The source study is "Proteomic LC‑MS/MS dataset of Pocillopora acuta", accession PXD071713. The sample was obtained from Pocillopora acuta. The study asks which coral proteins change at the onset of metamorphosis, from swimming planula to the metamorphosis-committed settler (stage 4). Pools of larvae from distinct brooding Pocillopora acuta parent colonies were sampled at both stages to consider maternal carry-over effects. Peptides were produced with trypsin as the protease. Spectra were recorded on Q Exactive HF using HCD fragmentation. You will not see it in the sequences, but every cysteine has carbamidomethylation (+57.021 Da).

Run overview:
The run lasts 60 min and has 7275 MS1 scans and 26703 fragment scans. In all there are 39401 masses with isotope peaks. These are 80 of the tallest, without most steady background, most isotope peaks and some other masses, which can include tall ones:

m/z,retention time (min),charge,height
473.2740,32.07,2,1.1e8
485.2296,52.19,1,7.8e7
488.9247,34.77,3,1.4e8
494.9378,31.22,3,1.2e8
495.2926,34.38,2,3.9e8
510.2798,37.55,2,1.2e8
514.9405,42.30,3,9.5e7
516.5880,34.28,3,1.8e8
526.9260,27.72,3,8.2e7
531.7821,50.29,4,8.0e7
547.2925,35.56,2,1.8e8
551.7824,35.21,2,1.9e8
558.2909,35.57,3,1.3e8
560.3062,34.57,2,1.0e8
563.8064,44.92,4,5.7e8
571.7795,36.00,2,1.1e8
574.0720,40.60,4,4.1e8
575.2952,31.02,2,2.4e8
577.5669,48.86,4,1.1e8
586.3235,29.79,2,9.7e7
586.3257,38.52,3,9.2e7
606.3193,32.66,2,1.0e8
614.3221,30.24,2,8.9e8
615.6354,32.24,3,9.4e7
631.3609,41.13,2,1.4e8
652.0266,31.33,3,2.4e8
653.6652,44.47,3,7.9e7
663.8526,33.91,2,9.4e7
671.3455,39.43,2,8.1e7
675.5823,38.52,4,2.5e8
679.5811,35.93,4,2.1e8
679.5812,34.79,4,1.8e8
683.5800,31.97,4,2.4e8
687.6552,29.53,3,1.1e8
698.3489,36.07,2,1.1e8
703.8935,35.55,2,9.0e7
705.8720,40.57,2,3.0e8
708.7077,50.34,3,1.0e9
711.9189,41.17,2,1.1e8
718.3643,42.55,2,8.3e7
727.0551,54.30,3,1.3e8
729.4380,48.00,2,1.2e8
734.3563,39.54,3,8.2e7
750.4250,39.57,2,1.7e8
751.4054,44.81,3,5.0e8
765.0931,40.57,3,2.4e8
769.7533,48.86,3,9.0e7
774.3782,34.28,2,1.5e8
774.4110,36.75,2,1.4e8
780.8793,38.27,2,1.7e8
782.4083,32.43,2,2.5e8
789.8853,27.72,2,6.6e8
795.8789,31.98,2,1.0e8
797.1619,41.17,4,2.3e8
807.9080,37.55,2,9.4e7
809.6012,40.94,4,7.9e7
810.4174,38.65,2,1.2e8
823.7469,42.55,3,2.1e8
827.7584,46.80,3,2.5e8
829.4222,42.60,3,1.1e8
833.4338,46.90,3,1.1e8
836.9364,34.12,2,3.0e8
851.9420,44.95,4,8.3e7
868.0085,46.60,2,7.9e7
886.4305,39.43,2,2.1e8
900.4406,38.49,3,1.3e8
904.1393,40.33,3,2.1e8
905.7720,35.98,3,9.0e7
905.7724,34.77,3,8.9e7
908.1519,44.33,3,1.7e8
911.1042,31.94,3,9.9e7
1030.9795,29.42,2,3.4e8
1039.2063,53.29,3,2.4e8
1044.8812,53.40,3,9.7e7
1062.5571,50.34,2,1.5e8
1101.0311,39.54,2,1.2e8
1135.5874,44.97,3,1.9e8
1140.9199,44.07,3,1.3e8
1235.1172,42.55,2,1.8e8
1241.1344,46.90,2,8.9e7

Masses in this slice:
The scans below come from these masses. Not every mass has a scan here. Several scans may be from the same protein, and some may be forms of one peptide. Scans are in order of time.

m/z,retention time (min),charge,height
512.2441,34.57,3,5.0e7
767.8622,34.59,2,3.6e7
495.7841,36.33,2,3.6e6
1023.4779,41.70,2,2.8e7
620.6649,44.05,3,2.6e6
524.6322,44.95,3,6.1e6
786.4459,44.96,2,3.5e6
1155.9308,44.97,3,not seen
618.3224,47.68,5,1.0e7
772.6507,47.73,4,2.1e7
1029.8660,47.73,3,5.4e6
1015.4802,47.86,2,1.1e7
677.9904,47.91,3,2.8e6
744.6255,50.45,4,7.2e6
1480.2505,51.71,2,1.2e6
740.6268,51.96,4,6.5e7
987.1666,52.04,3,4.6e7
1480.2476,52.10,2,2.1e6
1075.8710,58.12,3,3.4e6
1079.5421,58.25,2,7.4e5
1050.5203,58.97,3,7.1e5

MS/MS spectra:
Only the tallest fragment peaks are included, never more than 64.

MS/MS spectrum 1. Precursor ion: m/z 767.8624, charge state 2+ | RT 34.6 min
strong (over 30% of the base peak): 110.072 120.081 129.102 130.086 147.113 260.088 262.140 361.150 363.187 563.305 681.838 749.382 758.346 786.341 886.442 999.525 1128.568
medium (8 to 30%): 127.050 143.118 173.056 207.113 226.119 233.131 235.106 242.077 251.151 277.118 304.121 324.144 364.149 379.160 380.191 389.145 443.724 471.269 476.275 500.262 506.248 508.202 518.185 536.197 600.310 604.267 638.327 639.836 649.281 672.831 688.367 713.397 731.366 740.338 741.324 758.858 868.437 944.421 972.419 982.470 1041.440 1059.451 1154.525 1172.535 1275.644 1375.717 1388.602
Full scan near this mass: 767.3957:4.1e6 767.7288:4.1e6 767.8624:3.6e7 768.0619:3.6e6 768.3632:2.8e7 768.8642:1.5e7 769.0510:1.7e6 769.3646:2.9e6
Ions assigned:
147.113 y1 +K
262.140 y2 +D
363.187 y3 +T
476.275 y4 +I
563.305 y5 +S
749.382 y6 +W
886.442 y7 +H
443.724 y7++
999.525 y8 +L
500.262 y8++
1128.568 y9 +E
1275.644 y10 +F
638.327 y10++
681.838 y11++ +S
173.056 b2 +GD
260.088 b3 +S
536.197 b5 +FE
649.281 b6 +L
786.341 b7 +H
972.419 b8 +W
1059.451 b9 +S
1172.535 b10 +I
1388.602 b12 +TD
129.102 y1-H2O
130.086 y1-NH3
731.366 y6-H2O
868.437 y7-H2O
672.831 y11-H2O++
242.077 b3-H2O
389.145 b4-H2O
518.185 b5-H2O
1041.440 b9-H2O
1154.525 b10-H2O
508.202 a5
758.346 a7
944.421 a8
758.858 prec-H2O++
207.113 SF-CO internal
235.106 SF internal
251.151 LH internal
277.118 FE internal
324.144 HW internal
364.149 SFE internal
380.191 ELH internal
110.072 Imm-H
120.081 Imm-F
Proposed peptides:
1. GDSFELHWSITDK (high, 99%)
From: a variant or close relative of Choloylglycine hydrolase/NAAA C-terminal domain-containing protein (PMEA_00025238, A0AAU9XLW7, Pocillopora meandrina)

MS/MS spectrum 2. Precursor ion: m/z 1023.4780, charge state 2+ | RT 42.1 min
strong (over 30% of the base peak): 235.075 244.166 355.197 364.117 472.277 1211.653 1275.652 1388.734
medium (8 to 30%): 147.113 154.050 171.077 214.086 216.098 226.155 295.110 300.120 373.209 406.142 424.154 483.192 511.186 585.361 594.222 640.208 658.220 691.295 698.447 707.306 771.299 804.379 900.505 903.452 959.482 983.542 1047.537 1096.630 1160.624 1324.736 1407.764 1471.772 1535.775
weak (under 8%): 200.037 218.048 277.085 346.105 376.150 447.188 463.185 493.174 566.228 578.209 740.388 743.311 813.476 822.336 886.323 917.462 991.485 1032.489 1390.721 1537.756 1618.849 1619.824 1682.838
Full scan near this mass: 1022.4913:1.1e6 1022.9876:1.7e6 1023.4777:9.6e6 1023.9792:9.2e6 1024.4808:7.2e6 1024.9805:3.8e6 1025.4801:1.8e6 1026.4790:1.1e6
Ions assigned:
147.113 y1 +K
244.166 y2 +P
373.209 y3 +E
472.277 y4 +V
585.361 y5 +I
698.447 y6 +I
813.476 y7 +D
900.505 y8 +S
1047.537 y9 +M(+15.99)
1160.624 y10 +L
1275.652 y11 +D
1388.734 y12 +I
1682.838 y14 +YM
235.075 b2 +SM(+15.99)
364.117 b3 +E
658.220 b5 +YM
771.299 b6 +I
226.155 y2-H2O
355.197 y3-H2O
983.542 y9-CH4SO
1096.630 y10-CH4SO
1211.653 y11-CH4SO
1324.736 y12-CH4SO
1618.849 y14-CH4SO
171.077 b2-CH4SO
300.120 b3-CH4SO
346.105 b3-H2O
463.185 b4-CH4SO
594.222 b5-CH4SO
640.208 b5-H2O
707.306 b6-CH4SO
822.336 b7-CH4SO
743.311 a6
277.085 M(+15.99)E internal
295.110 YM internal
406.142 EYM-H2O internal
424.154 EYM internal
Proposed peptides:
1. SM(+15.99)EYMIDLM(+15.99)SDIIVEPK (high, 99%)
From: a variant or close relative of Choloylglycine hydrolase/NAAA C-terminal domain-containing protein (PMEA_00025238, A0AAU9XLW7, Pocillopora meandrina)

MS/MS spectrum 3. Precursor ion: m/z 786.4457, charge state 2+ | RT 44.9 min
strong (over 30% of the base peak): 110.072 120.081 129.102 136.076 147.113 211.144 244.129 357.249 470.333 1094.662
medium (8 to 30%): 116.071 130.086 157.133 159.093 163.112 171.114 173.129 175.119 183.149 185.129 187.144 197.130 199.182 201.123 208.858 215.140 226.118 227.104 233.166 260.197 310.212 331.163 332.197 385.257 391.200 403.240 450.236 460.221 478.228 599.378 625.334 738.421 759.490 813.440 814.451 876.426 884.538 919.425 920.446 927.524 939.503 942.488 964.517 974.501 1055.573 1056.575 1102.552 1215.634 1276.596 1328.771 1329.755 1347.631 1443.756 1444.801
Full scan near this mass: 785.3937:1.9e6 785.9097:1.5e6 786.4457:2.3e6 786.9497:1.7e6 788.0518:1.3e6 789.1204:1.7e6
Ions assigned:
147.113 y1 +K
260.197 y2 +L
357.249 y3 +P
470.333 y4 +L
599.378 y5 +E
884.538 y7 +VW
1094.662 y9 +PL
1328.771 y11 +SF
244.129 b2 +KD
331.163 b3 +S
478.228 b4 +F
1102.552 b9
1215.634 b10 +L
129.102 y1-H2O
130.086 y1-NH3
226.118 b2-H2O
227.104 b2-NH3
460.221 b4-H2O
450.236 a4
183.149 PL-CO internal
211.144 PL internal
310.212 PLV internal
625.334 PLVWE internal
738.421 PLVWEL internal
120.081 Imm-F
159.093 Imm-W
Proposed peptides:
1. KDSFPLVWELPLK (high, 99%)
From: a variant or close relative of Choloylglycine hydrolase/NAAA C-terminal domain-containing protein (PMEA_00025238, A0AAU9XLW7, Pocillopora meandrina)

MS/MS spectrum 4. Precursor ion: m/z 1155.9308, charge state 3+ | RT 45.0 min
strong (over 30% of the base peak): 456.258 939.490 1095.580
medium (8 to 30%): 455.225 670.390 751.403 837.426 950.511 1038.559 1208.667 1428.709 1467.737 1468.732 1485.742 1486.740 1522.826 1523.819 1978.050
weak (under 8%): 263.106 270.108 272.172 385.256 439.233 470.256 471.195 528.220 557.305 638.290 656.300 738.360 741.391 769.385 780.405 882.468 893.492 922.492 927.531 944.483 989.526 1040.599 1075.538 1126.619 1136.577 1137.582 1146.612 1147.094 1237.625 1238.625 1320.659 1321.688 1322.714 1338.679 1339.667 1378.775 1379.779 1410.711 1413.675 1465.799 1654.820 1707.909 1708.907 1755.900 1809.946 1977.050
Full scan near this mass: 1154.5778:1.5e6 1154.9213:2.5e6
Ions assigned:
456.258 y4
557.305 y5 +T
471.195 b4
780.405 b7 +PLV
893.492 b8 +L
950.511 b9 +G
1428.709 b13
439.233 y4-NH3
741.391 y15-H2O++
1410.711 b13-H2O
Proposed peptides:
1. FAHDPLVLGETTFPPTGQGSGLLGVPGDFTPPSR selected as M+1 (low, 60%)
From: a variant or close relative of Choloylglycine hydrolase/NAAA C-terminal domain-containing protein (PMEA_00025238, A0AAU9XLW7, Pocillopora meandrina), if the peptide is right

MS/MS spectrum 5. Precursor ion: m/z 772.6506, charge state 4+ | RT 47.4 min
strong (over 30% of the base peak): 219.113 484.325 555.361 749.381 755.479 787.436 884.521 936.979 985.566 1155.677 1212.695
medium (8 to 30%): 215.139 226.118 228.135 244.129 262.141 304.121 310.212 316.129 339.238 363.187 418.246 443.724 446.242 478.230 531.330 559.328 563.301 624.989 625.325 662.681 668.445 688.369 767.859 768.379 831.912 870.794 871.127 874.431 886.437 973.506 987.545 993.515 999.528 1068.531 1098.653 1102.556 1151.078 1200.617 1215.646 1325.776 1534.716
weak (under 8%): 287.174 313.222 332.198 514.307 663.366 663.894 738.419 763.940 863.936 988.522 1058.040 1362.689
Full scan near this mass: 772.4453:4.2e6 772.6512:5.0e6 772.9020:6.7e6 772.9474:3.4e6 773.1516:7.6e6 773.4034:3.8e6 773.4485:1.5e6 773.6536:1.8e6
Against scan 3, this peptide measures about 1515.70 Da heavier. Recurring here: that scan's b2, b4, b9 and b10.
Ions assigned:
262.141 y2 +DK
363.187 y3 +T
563.301 y5 +SI
749.381 y6 +W
886.437 y7 +H
443.724 y7++
999.528 y8 +L
1362.689 y11 +SFE
1534.716 y13 +GD
767.859 y13++
831.912 y14++ +K
936.979 y16++ +PL
624.989 y16+++
993.515 y17++ +L
662.681 y17+++
1058.040 y18++ +E
1151.078 y19++ +W
1200.617 y20++ +V
870.794 y22+++ +PL
244.129 b2 +KD
478.230 b4 +SF
688.369 b6 +PL
787.436 b7 +V
973.506 b8 +W
1102.556 b9 +E
1215.646 b10 +L
226.118 b2-H2O
310.212 PLV internal
339.238 PLK internal
738.419 PLVWEL internal
625.325 y16+++ isotope
871.127 y22+++ isotope
Proposed peptides:
1. KDSFPLVWELPLKGDSFELHWSITDK (high, 99%)
From: a variant or close relative of Choloylglycine hydrolase/NAAA C-terminal domain-containing protein (PMEA_00025238, A0AAU9XLW7, Pocillopora meandrina)
Another precursor seems to contribute: FALGGLTESLAPVLR (2+, m/z 772.45): b2 219.113, b3 332.198, b5 446.242, y4 484.325, y5 555.361, b6 559.328, y6 668.445, y7 755.479, y8 884.521, y9 985.566, y10 1098.653, y11 1155.677, y12 1212.695, y13 1325.776

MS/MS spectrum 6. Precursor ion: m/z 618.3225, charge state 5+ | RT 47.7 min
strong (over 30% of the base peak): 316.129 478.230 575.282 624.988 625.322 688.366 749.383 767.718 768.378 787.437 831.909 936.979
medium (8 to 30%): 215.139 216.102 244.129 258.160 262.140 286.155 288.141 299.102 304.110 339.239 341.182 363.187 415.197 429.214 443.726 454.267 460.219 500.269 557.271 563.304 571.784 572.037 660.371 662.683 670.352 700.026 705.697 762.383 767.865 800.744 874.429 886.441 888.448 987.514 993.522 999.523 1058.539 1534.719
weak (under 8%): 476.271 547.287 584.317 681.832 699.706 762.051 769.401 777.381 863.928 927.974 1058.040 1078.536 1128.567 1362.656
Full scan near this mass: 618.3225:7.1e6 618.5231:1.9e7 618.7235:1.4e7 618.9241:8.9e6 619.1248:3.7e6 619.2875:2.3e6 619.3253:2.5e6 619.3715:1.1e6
The same neutral mass as scan 5, in a different charge state and at about the same time. The peaks in common include scan 5's y13, y13++, y14++, y16++, y16+++, y17++, y17+++ and y18++.
Ions assigned:
262.140 y2 +DK
363.187 y3 +T
476.271 y4 +I
563.304 y5 +S
749.383 y6 +W
886.441 y7 +H
443.726 y7++
999.523 y8 +L
500.269 y8++
1128.567 y9 +E
1362.656 y11 +SF
681.832 y11++
1534.719 y13 +GD
767.865 y13++
831.909 y14++ +K
888.448 y15++ +L
936.979 y16++ +P
624.988 y16+++
993.522 y17++ +L
662.683 y17+++
1058.040 y18++ +E
705.697 y18+++
767.718 y19+++ +W
800.744 y20+++ +V
244.129 b2 +KD
478.230 b4 +SF
575.282 b5 +P
288.141 b5++
688.366 b6 +L
787.437 b7 +V
927.974 y16-H2O++
460.219 b4-H2O
557.271 b5-H2O
670.352 b6-H2O
547.287 a5
660.371 a6
215.139 IT internal
258.160 VW-CO internal
286.155 VW internal
316.129 WE internal
339.239 PLK internal
415.197 VWE internal
429.214 WEL internal
625.322 y16+++ isotope
1058.539 y18++ isotope
Proposed peptides:
1. KDSFPLVWELPLKGDSFELHWSITDK (high, 99%)
From: a variant or close relative of Choloylglycine hydrolase/NAAA C-terminal domain-containing protein (PMEA_00025238, A0AAU9XLW7, Pocillopora meandrina)

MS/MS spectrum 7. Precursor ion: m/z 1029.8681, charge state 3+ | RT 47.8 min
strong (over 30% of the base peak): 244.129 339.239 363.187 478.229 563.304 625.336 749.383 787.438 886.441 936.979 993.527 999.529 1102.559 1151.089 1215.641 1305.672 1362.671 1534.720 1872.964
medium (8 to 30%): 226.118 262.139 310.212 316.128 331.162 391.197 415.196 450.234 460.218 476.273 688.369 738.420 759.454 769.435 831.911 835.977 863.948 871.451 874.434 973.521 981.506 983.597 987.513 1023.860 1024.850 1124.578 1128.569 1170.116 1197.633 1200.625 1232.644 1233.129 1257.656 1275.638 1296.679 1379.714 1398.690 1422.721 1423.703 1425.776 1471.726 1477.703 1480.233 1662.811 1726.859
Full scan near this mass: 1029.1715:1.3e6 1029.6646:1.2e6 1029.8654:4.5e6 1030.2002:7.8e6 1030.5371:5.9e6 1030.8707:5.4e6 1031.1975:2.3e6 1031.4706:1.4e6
The same neutral mass as scan 6, at another charge and at about the same time. Shared peaks include scan 6's y7, y8, y9, y11, y13, y14++, y16++ and y17++.
Ions assigned:
262.139 y2 +DK
363.187 y3 +T
476.273 y4 +I
563.304 y5 +S
749.383 y6 +W
886.441 y7 +H
999.529 y8 +L
1128.569 y9 +E
1275.638 y10 +F
1362.671 y11 +S
1477.703 y12 +D
1534.720 y13 +G
1662.811 y14 +K
831.911 y14++
1872.964 y16 +PL
936.979 y16++
993.527 y17++ +L
1151.089 y19++ +WE
1200.625 y20++ +V
1305.672 y22++ +PL
1422.721 y24++ +SF
1480.233 y25++ +D
244.129 b2 +KD
331.162 b3 +S
478.229 b4 +F
688.369 b6 +PL
787.438 b7 +V
973.521 b8 +W
1102.559 b9 +E
1215.641 b10 +L
1425.776 b12 +PL
1170.116 b20++
981.506 y8-H2O
1296.679 y22-H2O++
1471.726 y25-NH3++
226.118 b2-H2O
460.218 b4-H2O
769.435 b7-H2O
1197.633 b10-H2O
450.234 a4
1023.860 prec-H2O+++
310.212 PLV internal
316.128 WE internal
339.239 PLK internal
415.196 VWE internal
625.336 PLVWE internal
738.420 PLVWEL internal
Proposed peptides:
1. KDSFPLVWELPLKGDSFELHWSITDK (high, 99%)
From: a variant or close relative of Choloylglycine hydrolase/NAAA C-terminal domain-containing protein (PMEA_00025238, A0AAU9XLW7, Pocillopora meandrina)

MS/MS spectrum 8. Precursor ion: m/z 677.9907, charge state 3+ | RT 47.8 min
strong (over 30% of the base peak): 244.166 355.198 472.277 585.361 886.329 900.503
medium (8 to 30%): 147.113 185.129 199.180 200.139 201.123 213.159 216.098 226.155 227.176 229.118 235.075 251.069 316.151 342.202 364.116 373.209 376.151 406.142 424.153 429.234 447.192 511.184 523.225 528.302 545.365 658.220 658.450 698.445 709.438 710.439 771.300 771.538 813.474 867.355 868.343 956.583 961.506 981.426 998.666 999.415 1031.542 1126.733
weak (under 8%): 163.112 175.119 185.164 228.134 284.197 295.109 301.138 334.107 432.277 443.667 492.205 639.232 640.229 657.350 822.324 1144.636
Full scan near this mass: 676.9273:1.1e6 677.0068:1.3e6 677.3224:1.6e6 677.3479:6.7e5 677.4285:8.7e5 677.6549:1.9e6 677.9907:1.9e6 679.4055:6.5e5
Ions assigned:
147.113 y1 +K
244.166 y2 +P
373.209 y3 +E
472.277 y4 +V
585.361 y5 +I
698.445 y6 +I
813.474 y7 +D
900.503 y8 +S
1031.542 y9 +M
1144.636 y10 +L
235.075 b2 +SM(+15.99)
364.116 b3 +E
658.220 b5 +YM
771.300 b6 +I
886.329 b7 +D
999.415 b8 +L
226.155 y2-H2O
355.198 y3-H2O
185.164 IV-CO internal
199.180 II-CO internal
201.123 ID-CO internal
213.159 IV internal
227.176 II internal
229.118 ID internal
295.109 YM internal
316.151 SDI internal
334.107 MSD internal
342.202 IDL internal
406.142 EYM-H2O internal
424.153 EYM internal
429.234 SDII internal
447.192 DLMS internal
523.225 YMID internal
Proposed peptides:
1. SM(+15.99)EYMIDLMSDIIVEPK selected as M+2 (fairly high, 90%)
2. SMEYM(+15.99)IDLMSDIIVEPK selected as M+2 (very low, 5%)
Localization is not certain.
From: a variant or close relative of Choloylglycine hydrolase/NAAA C-terminal domain-containing protein (PMEA_00025238, A0AAU9XLW7, Pocillopora meandrina)

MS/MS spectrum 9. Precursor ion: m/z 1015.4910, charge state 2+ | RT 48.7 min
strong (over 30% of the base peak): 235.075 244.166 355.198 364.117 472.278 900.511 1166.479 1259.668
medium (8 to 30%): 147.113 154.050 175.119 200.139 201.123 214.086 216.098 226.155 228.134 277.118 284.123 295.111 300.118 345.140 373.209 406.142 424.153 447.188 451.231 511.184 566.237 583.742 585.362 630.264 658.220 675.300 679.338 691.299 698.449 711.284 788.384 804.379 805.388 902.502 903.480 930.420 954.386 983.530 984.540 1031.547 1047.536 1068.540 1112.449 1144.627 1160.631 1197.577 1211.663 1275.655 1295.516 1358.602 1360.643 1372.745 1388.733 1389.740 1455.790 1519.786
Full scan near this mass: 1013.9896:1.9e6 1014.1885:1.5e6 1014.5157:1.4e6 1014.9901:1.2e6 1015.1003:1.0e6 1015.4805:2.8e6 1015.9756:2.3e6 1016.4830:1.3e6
Relative to scan 2, this peptide measures about 15.97 Da lighter. The peaks in common include that scan's b5, y1, y2, y3, y4, y5, y6 and y8. Shifted by that mass: that scan's y9 to 1031.547, y10 to 1144.627, y11 to 1259.668, y12 to 1372.745.
Ions assigned:
147.113 y1 +K
244.166 y2 +P
373.209 y3 +E
472.278 y4 +V
585.362 y5 +I
698.449 y6 +I
900.511 y8 +SD
1031.547 y9 +M
1144.627 y10 +L
1259.668 y11 +D
1372.745 y12 +I
235.075 b2 +SM(+15.99)
364.117 b3 +E
658.220 b5 +YM
226.155 y2-H2O
355.198 y3-H2O
300.118 b3-CH4SO
1112.449 b9-H2O
295.111 YM internal
406.142 EYM-H2O internal
424.153 EYM internal
447.188 DLMS internal
Proposed peptides:
1. SM(+15.99)EYMIDLMSDIIVEPK (medium, 75%)
2. SMEYM(+15.99)IDLMSDIIVEPK (very low, 10%)
Localization is not certain.
From: a variant or close relative of Choloylglycine hydrolase/NAAA C-terminal domain-containing protein (PMEA_00025238, A0AAU9XLW7, Pocillopora meandrina)

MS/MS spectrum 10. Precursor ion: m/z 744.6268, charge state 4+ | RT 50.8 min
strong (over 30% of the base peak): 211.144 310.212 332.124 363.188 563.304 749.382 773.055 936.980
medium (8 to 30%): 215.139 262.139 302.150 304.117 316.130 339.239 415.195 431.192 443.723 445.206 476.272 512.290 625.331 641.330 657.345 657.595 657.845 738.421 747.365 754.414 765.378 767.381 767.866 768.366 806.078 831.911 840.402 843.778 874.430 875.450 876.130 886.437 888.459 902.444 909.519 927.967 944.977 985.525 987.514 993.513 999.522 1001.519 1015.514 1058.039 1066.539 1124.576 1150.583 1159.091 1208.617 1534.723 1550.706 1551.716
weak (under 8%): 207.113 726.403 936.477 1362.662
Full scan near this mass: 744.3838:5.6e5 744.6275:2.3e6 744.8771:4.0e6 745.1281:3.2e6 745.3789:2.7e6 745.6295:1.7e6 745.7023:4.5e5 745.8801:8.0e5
Against scan 5, this peptide measures about 112.10 Da lighter. Recurring here: scan 5's y8, y11, y13, y13++, y14++, y16++, y17++ and y18++.
Ions assigned:
262.139 y2 +DK
363.188 y3 +T
476.272 y4 +I
563.304 y5 +S
749.382 y6 +W
886.437 y7 +H
443.723 y7++
999.522 y8 +L
1362.662 y11 +SFE
1534.723 y13 +GD
767.866 y13++
831.911 y14++ +K
888.459 y15++ +L
936.980 y16++ +P
993.513 y17++ +L
1058.039 y18++ +E
1159.091 y19++ +W(+15.99)
773.055 y19+++
1208.617 y20++ +V
806.078 y20+++
843.778 y21+++ +L
876.130 y22+++ +P
657.345 y22++++
927.967 y16-H2O++
1150.583 y19-NH3++
332.124 b3-H2O
641.330 b6-H2O
211.144 PL internal
215.139 IT internal
302.150 VW(+15.99) internal
310.212 PLV internal
339.239 PLK internal
431.192 VW(+15.99)E internal
445.206 W(+15.99)EL internal
512.290 PLVW(+15.99) internal
754.414 PLVW(+15.99)EL internal
657.595 y22++++ isotope
657.845 y22++++ 2nd isotope
768.366 y13++ isotope
Proposed peptides:
1. DSFPLVW(+15.99)ELPLKGDSFELHWSITDK (medium, 65%)
2. DSFPLVWELP(+15.99)LKGDSFELHWSITDK (very low, 10%)
Localization is not certain.
From: a variant or close relative of Choloylglycine hydrolase/NAAA C-terminal domain-containing protein (PMEA_00025238, A0AAU9XLW7, Pocillopora meandrina), if the peptide is right

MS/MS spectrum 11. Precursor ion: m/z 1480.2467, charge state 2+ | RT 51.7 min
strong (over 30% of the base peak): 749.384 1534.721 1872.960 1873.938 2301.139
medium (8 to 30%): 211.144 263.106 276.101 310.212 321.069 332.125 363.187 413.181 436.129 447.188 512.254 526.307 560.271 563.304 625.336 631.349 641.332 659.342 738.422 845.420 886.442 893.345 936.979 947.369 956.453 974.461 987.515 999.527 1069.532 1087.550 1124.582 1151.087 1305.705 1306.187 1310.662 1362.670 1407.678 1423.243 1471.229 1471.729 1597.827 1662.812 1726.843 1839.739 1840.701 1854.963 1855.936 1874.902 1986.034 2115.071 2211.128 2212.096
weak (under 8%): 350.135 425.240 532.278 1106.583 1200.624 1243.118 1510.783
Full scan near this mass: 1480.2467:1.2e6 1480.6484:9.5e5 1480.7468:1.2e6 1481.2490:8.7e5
Relative to scan 5, this peptide measures about 128.09 Da lighter. The peaks in common include scan 5's y6, y7, y8, y11, y13, y16++, y19++ and y20++. Moved by the same mass: scan 5's b4 to 350.135 (b3 here), b6 to 560.271 (b5 here), b7 to 659.342 (b6 here), b8 to 845.420 (b7 here), b9 to 974.461 (b8 here).
Ions assigned:
363.187 y3 +TDK
563.304 y5 +SI
749.384 y6 +W
886.442 y7 +H
999.527 y8 +L
1362.670 y11 +SFE
1534.721 y13 +GD
1662.812 y14 +K
1872.960 y16 +PL
936.979 y16++
1986.034 y17 +L
2115.071 y18 +E
2301.139 y19 +W
1151.087 y19++
1200.624 y20++ +V
350.135 b3 +DSF
447.188 b4 +P
560.271 b5 +L
659.342 b6 +V
845.420 b7 +W
974.461 b8 +E
1087.550 b9 +L
1597.827 b14
2211.128 b19
1855.936 y16-NH3
332.125 b3-H2O
641.332 b6-H2O
956.453 b8-H2O
1069.532 b9-H2O
532.278 a5
631.349 a6
1471.729 prec-NH3++
211.144 PL internal
310.212 PLV internal
625.336 PLVWE internal
738.422 PLVWEL internal
Proposed peptides:
1. DSFPLVWELPLKGDSFELHWSITDK (high, 99%)
From: a variant or close relative of Choloylglycine hydrolase/NAAA C-terminal domain-containing protein (PMEA_00025238, A0AAU9XLW7, Pocillopora meandrina)

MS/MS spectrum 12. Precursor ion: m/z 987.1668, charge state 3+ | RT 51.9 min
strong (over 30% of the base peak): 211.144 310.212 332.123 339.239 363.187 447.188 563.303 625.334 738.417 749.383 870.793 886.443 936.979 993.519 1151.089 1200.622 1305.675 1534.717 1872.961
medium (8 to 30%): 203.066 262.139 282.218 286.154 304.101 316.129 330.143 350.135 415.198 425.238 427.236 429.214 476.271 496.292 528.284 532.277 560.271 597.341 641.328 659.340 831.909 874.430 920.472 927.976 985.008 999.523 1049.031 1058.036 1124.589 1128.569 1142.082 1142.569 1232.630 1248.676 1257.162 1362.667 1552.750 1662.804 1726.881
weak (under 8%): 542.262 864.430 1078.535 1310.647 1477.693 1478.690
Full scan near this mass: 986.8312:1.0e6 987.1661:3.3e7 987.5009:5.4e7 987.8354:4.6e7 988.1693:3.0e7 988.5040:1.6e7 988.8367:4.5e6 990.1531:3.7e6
The same neutral mass as scan 11, in a different charge state and at about the same time. Recurring here: that scan's y8, y11, y13, y14, y16, y16++, y19++ and y20++.
Ions assigned:
262.139 y2 +DK
363.187 y3 +T
476.271 y4 +I
563.303 y5 +S
749.383 y6 +W
886.443 y7 +H
999.523 y8 +L
1128.569 y9 +E
1362.667 y11 +SF
1477.693 y12 +D
1534.717 y13 +G
1662.804 y14 +K
831.909 y14++
1872.961 y16 +PL
936.979 y16++
993.519 y17++ +L
1058.036 y18++ +E
1151.089 y19++ +W
1200.622 y20++ +V
1257.162 y21++ +L
1305.675 y22++ +P
870.793 y22+++
203.066 b2 +DS
350.135 b3 +F
447.188 b4 +P
560.271 b5 +L
659.340 b6 +V
927.976 y16-H2O++
985.008 y17-NH3++
1049.031 y18-H2O++
1142.082 y19-H2O++
1142.569 y19-NH3++
332.123 b3-H2O
542.262 b5-H2O
641.328 b6-H2O
532.277 a5
211.144 PL internal
286.154 VW internal
310.212 PLV internal
316.129 WE internal
339.239 PLK internal
415.198 VWE internal
429.214 WEL internal
496.292 PLVW internal
528.284 LVWE internal
625.334 PLVWE internal
738.417 PLVWEL internal
1478.690 y12 isotope
Proposed peptides:
1. DSFPLVWELPLKGDSFELHWSITDK (high, 99%)
From: a variant or close relative of Choloylglycine hydrolase/NAAA C-terminal domain-containing protein (PMEA_00025238, A0AAU9XLW7, Pocillopora meandrina)

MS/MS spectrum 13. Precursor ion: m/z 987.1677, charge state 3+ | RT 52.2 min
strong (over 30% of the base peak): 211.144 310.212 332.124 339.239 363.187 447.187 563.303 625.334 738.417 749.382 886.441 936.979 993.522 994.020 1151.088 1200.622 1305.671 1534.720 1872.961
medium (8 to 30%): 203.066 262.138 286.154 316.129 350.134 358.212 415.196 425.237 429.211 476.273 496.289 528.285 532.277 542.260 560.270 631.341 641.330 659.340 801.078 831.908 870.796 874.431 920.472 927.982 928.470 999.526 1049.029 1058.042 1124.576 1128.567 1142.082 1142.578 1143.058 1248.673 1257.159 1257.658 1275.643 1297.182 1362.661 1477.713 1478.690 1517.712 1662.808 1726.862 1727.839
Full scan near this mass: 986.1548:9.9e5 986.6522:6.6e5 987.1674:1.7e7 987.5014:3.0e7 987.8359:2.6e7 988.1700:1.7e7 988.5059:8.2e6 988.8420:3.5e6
The same neutral mass as scan 11, in a different charge state. Shared peaks include that scan's y8, y11, y13, y14, y16, y16++, y19++ and y20++.
Ions assigned:
262.138 y2 +DK
363.187 y3 +T
476.273 y4 +I
563.303 y5 +S
749.382 y6 +W
886.441 y7 +H
999.526 y8 +L
1128.567 y9 +E
1275.643 y10 +F
1362.661 y11 +S
1534.720 y13 +GD
1662.808 y14 +K
831.908 y14++
1872.961 y16 +PL
936.979 y16++
993.522 y17++ +L
1058.042 y18++ +E
1151.088 y19++ +W
1200.622 y20++ +V
1257.159 y21++ +L
1305.671 y22++ +P
870.796 y22+++
203.066 b2 +DS
350.134 b3 +F
447.187 b4 +P
560.270 b5 +L
659.340 b6 +V
927.982 y16-H2O++
928.470 y16-NH3++
1049.029 y18-H2O++
1142.082 y19-H2O++
1142.578 y19-NH3++
1297.182 y22-NH3++
332.124 b3-H2O
542.260 b5-H2O
641.330 b6-H2O
532.277 a5
631.341 a6
211.144 PL internal
286.154 VW internal
310.212 PLV internal
316.129 WE internal
339.239 PLK internal
358.212 FPL internal
415.196 VWE internal
429.211 WEL internal
496.289 PLVW internal
528.285 LVWE internal
625.334 PLVWE internal
738.417 PLVWEL internal
994.020 y17++ isotope
1257.658 y21++ isotope
Proposed peptides:
1. DSFPLVWELPLKGDSFELHWSITDK (high, 99%)
From: a variant or close relative of Choloylglycine hydrolase/NAAA C-terminal domain-containing protein (PMEA_00025238, A0AAU9XLW7, Pocillopora meandrina)

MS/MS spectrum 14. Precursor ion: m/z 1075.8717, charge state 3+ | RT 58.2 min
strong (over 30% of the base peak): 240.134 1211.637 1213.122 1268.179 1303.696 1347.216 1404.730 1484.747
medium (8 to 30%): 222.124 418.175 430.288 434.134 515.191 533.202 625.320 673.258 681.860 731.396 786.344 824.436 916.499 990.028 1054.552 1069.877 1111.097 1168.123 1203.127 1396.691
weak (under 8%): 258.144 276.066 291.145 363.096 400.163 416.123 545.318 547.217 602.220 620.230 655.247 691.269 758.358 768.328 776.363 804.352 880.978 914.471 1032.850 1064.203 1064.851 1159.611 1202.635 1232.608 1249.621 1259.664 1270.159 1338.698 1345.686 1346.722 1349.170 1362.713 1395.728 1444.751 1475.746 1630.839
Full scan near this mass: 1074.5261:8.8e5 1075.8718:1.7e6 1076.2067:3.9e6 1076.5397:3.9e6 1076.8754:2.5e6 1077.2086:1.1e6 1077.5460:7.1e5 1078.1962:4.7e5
Ions assigned:
430.288 y3 +VRR
545.318 y4 +D
1249.621 y11
625.320 y11++
1362.713 y12 +L
681.860 y12++
731.396 y13++ +V
824.436 y14++ +W
880.978 y15++ +I
916.499 y16++ +A
990.028 y17++ +F
1054.552 y18++ +E
1111.097 y19++ +L
1168.123 y20++ +N
1211.637 y21++ +S
1268.179 y22++ +I
1303.696 y23++ +A
1347.216 y24++ +S
1404.730 y25++ +D
1484.747 y26++ +C
258.144 b2 +EK
418.175 b3 +C
533.202 b4 +D
620.230 b5 +S
691.269 b6 +A
804.352 b7 +I
914.471 y8-NH3
1232.608 y11-NH3
1345.686 y12-NH3
1444.751 y13-NH3
1630.839 y14-NH3
1159.611 y20-NH3++
1202.635 y21-H2O++
1203.127 y21-NH3++
1259.664 y22-NH3++
1338.698 y24-NH3++
1395.728 y25-H2O++
1475.746 y26-H2O++
240.134 b2-H2O
400.163 b3-H2O
515.191 b4-H2O
602.220 b5-H2O
673.258 b6-H2O
786.344 b7-H2O
776.363 a7
1069.877 prec-H2O+++
276.066 CD internal
363.096 CDS internal
434.134 CDSA internal
Proposed peptides:
1. EKCDSAISNLEFAIWVLGNFGTVEDVRR (high, 99%)
From: a variant or close relative of Choloylglycine hydrolase/NAAA C-terminal domain-containing protein (PMEA_00025238, A0AAU9XLW7, Pocillopora meandrina)

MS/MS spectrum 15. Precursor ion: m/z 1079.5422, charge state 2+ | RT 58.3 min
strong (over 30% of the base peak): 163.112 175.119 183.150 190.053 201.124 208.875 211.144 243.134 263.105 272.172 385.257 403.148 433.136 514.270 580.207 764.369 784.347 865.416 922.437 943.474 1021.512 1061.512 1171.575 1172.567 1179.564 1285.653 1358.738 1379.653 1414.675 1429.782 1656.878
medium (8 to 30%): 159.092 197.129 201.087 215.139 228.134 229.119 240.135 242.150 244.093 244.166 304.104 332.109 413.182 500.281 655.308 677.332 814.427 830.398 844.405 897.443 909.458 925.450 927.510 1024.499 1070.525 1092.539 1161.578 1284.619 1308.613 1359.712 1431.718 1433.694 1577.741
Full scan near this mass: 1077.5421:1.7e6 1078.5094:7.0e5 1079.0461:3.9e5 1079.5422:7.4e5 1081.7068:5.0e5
Ions assigned:
175.119 y1 +R
272.172 y2 +P
385.257 y3 +I
500.281 y4 +D
814.427 y7 +NTV
1656.878 y14
332.109 b3 +SDE
403.148 b4 +A
943.474 y8-H2O
1179.564 b11-H2O
1070.525 prec-H2O++
Proposed peptides:
1. SDEAVNLAFHIM(+15.99)NTVDIPR (low, 55%)
From: a variant or close relative of Choloylglycine hydrolase/NAAA C-terminal domain-containing protein (PMEA_00025238, A0AAU9XLW7, Pocillopora meandrina), if the peptide is right

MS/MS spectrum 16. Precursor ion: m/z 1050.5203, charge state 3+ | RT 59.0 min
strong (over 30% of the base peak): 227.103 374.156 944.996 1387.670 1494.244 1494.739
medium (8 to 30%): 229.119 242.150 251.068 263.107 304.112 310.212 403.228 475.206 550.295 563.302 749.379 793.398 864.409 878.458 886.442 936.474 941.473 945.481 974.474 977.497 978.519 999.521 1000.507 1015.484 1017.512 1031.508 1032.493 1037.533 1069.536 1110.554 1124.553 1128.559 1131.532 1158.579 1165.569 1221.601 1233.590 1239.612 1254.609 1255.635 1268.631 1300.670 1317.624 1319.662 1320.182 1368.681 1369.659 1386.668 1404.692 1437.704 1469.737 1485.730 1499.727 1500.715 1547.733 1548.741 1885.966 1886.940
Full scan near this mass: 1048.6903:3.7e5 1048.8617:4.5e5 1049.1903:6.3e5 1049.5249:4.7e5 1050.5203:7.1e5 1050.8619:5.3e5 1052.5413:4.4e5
Ions assigned:
563.302 y5
749.379 y6 +W
886.442 y7 +H
999.521 y8 +L
1128.559 y9 +E
1548.741 y13
1886.940 y16 +PLK
1165.569 y19++ +WEQ
1110.554 y9-H2O
227.103 b2-NH3
Proposed peptides:
1. KDSFPLMWEQPLKGN(+0.98)TFELHWSITDK selected as M+1 (low, 45%)
2. KDSFPLMWEQ(+0.98)PLKGNTFELHWSITDK selected as M+1 (low, 40%)
3. KDSFPLMWEQPLKGNTFELHWSITDK selected as M+2 (very low, 5%)
Deamidation and a 13C precursor both add about 1 Da.
From: a variant or close relative of Choloylglycine hydrolase/NAAA C-terminal domain-containing protein (PMEA_00025238, A0AAU9XLW7, Pocillopora meandrina)

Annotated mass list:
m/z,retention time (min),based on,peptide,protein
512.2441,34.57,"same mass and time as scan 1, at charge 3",GDSFELHWSITDK,a variant or close relative of Choloylglycine hydrolase/NAAA C-terminal domain-containing protein (A0AAU9XLW7)
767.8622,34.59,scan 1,GDSFELHWSITDK,a variant or close relative of Choloylglycine hydrolase/NAAA C-terminal domain-containing protein (A0AAU9XLW7)
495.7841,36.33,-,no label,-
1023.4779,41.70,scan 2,SM(+15.99)EYMIDLM(+15.99)SDIIVEPK,a variant or close relative of Choloylglycine hydrolase/NAAA C-terminal domain-containing protein (A0AAU9XLW7)
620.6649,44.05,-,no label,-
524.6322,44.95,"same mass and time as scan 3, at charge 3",KDSFPLVWELPLK,a variant or close relative of Choloylglycine hydrolase/NAAA C-terminal domain-containing protein (A0AAU9XLW7)
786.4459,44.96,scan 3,KDSFPLVWELPLK,a variant or close relative of Choloylglycine hydrolase/NAAA C-terminal domain-containing protein (A0AAU9XLW7)
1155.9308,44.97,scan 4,FAHDPLVLGETTFPPTGQGSGLLGVPGDFTPPSR selected as M+1 (uncertain),"a variant or close relative of Choloylglycine hydrolase/NAAA C-terminal domain-containing protein (A0AAU9XLW7), if the peptide is right"
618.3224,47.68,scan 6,KDSFPLVWELPLKGDSFELHWSITDK,a variant or close relative of Choloylglycine hydrolase/NAAA C-terminal domain-containing protein (A0AAU9XLW7)
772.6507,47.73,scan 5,KDSFPLVWELPLKGDSFELHWSITDK,a variant or close relative of Choloylglycine hydrolase/NAAA C-terminal domain-containing protein (A0AAU9XLW7)
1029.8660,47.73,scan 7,KDSFPLVWELPLKGDSFELHWSITDK,a variant or close relative of Choloylglycine hydrolase/NAAA C-terminal domain-containing protein (A0AAU9XLW7)
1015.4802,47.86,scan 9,SM(+15.99)EYMIDLMSDIIVEPK (site uncertain),a variant or close relative of Choloylglycine hydrolase/NAAA C-terminal domain-containing protein (A0AAU9XLW7)
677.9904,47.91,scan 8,SM(+15.99)EYMIDLMSDIIVEPK selected as M+2 (site uncertain),a variant or close relative of Choloylglycine hydrolase/NAAA C-terminal domain-containing protein (A0AAU9XLW7)
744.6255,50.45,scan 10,DSFPLVW(+15.99)ELPLKGDSFELHWSITDK (uncertain),"a variant or close relative of Choloylglycine hydrolase/NAAA C-terminal domain-containing protein (A0AAU9XLW7), if the peptide is right"
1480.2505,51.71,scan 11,DSFPLVWELPLKGDSFELHWSITDK,a variant or close relative of Choloylglycine hydrolase/NAAA C-terminal domain-containing protein (A0AAU9XLW7)
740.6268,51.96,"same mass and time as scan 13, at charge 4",DSFPLVWELPLKGDSFELHWSITDK,a variant or close relative of Choloylglycine hydrolase/NAAA C-terminal domain-containing protein (A0AAU9XLW7)
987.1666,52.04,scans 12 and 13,DSFPLVWELPLKGDSFELHWSITDK,a variant or close relative of Choloylglycine hydrolase/NAAA C-terminal domain-containing protein (A0AAU9XLW7)
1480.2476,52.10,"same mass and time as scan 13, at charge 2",DSFPLVWELPLKGDSFELHWSITDK,a variant or close relative of Choloylglycine hydrolase/NAAA C-terminal domain-containing protein (A0AAU9XLW7)
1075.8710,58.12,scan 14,EKCDSAISNLEFAIWVLGNFGTVEDVRR,a variant or close relative of Choloylglycine hydrolase/NAAA C-terminal domain-containing protein (A0AAU9XLW7)
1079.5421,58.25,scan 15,SDEAVNLAFHIM(+15.99)NTVDIPR (uncertain),"a variant or close relative of Choloylglycine hydrolase/NAAA C-terminal domain-containing protein (A0AAU9XLW7), if the peptide is right"
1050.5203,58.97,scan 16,KDSFPLMWEQPLKGN(+0.98)TFELHWSITDK selected as M+1 (uncertain),a variant or close relative of Choloylglycine hydrolase/NAAA C-terminal domain-containing protein (A0AAU9XLW7)

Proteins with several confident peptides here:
- Scans 1, 2, 3, 5, 6, 7, 8, 9, 11, 12, 13, 14 and 16: 7 peptides of Choloylglycine hydrolase/NAAA C-terminal domain-containing protein (PMEA_00025238, A0AAU9XLW7, Pocillopora meandrina) or of its close relatives. Scans 4, 10 and 15 may belong here too.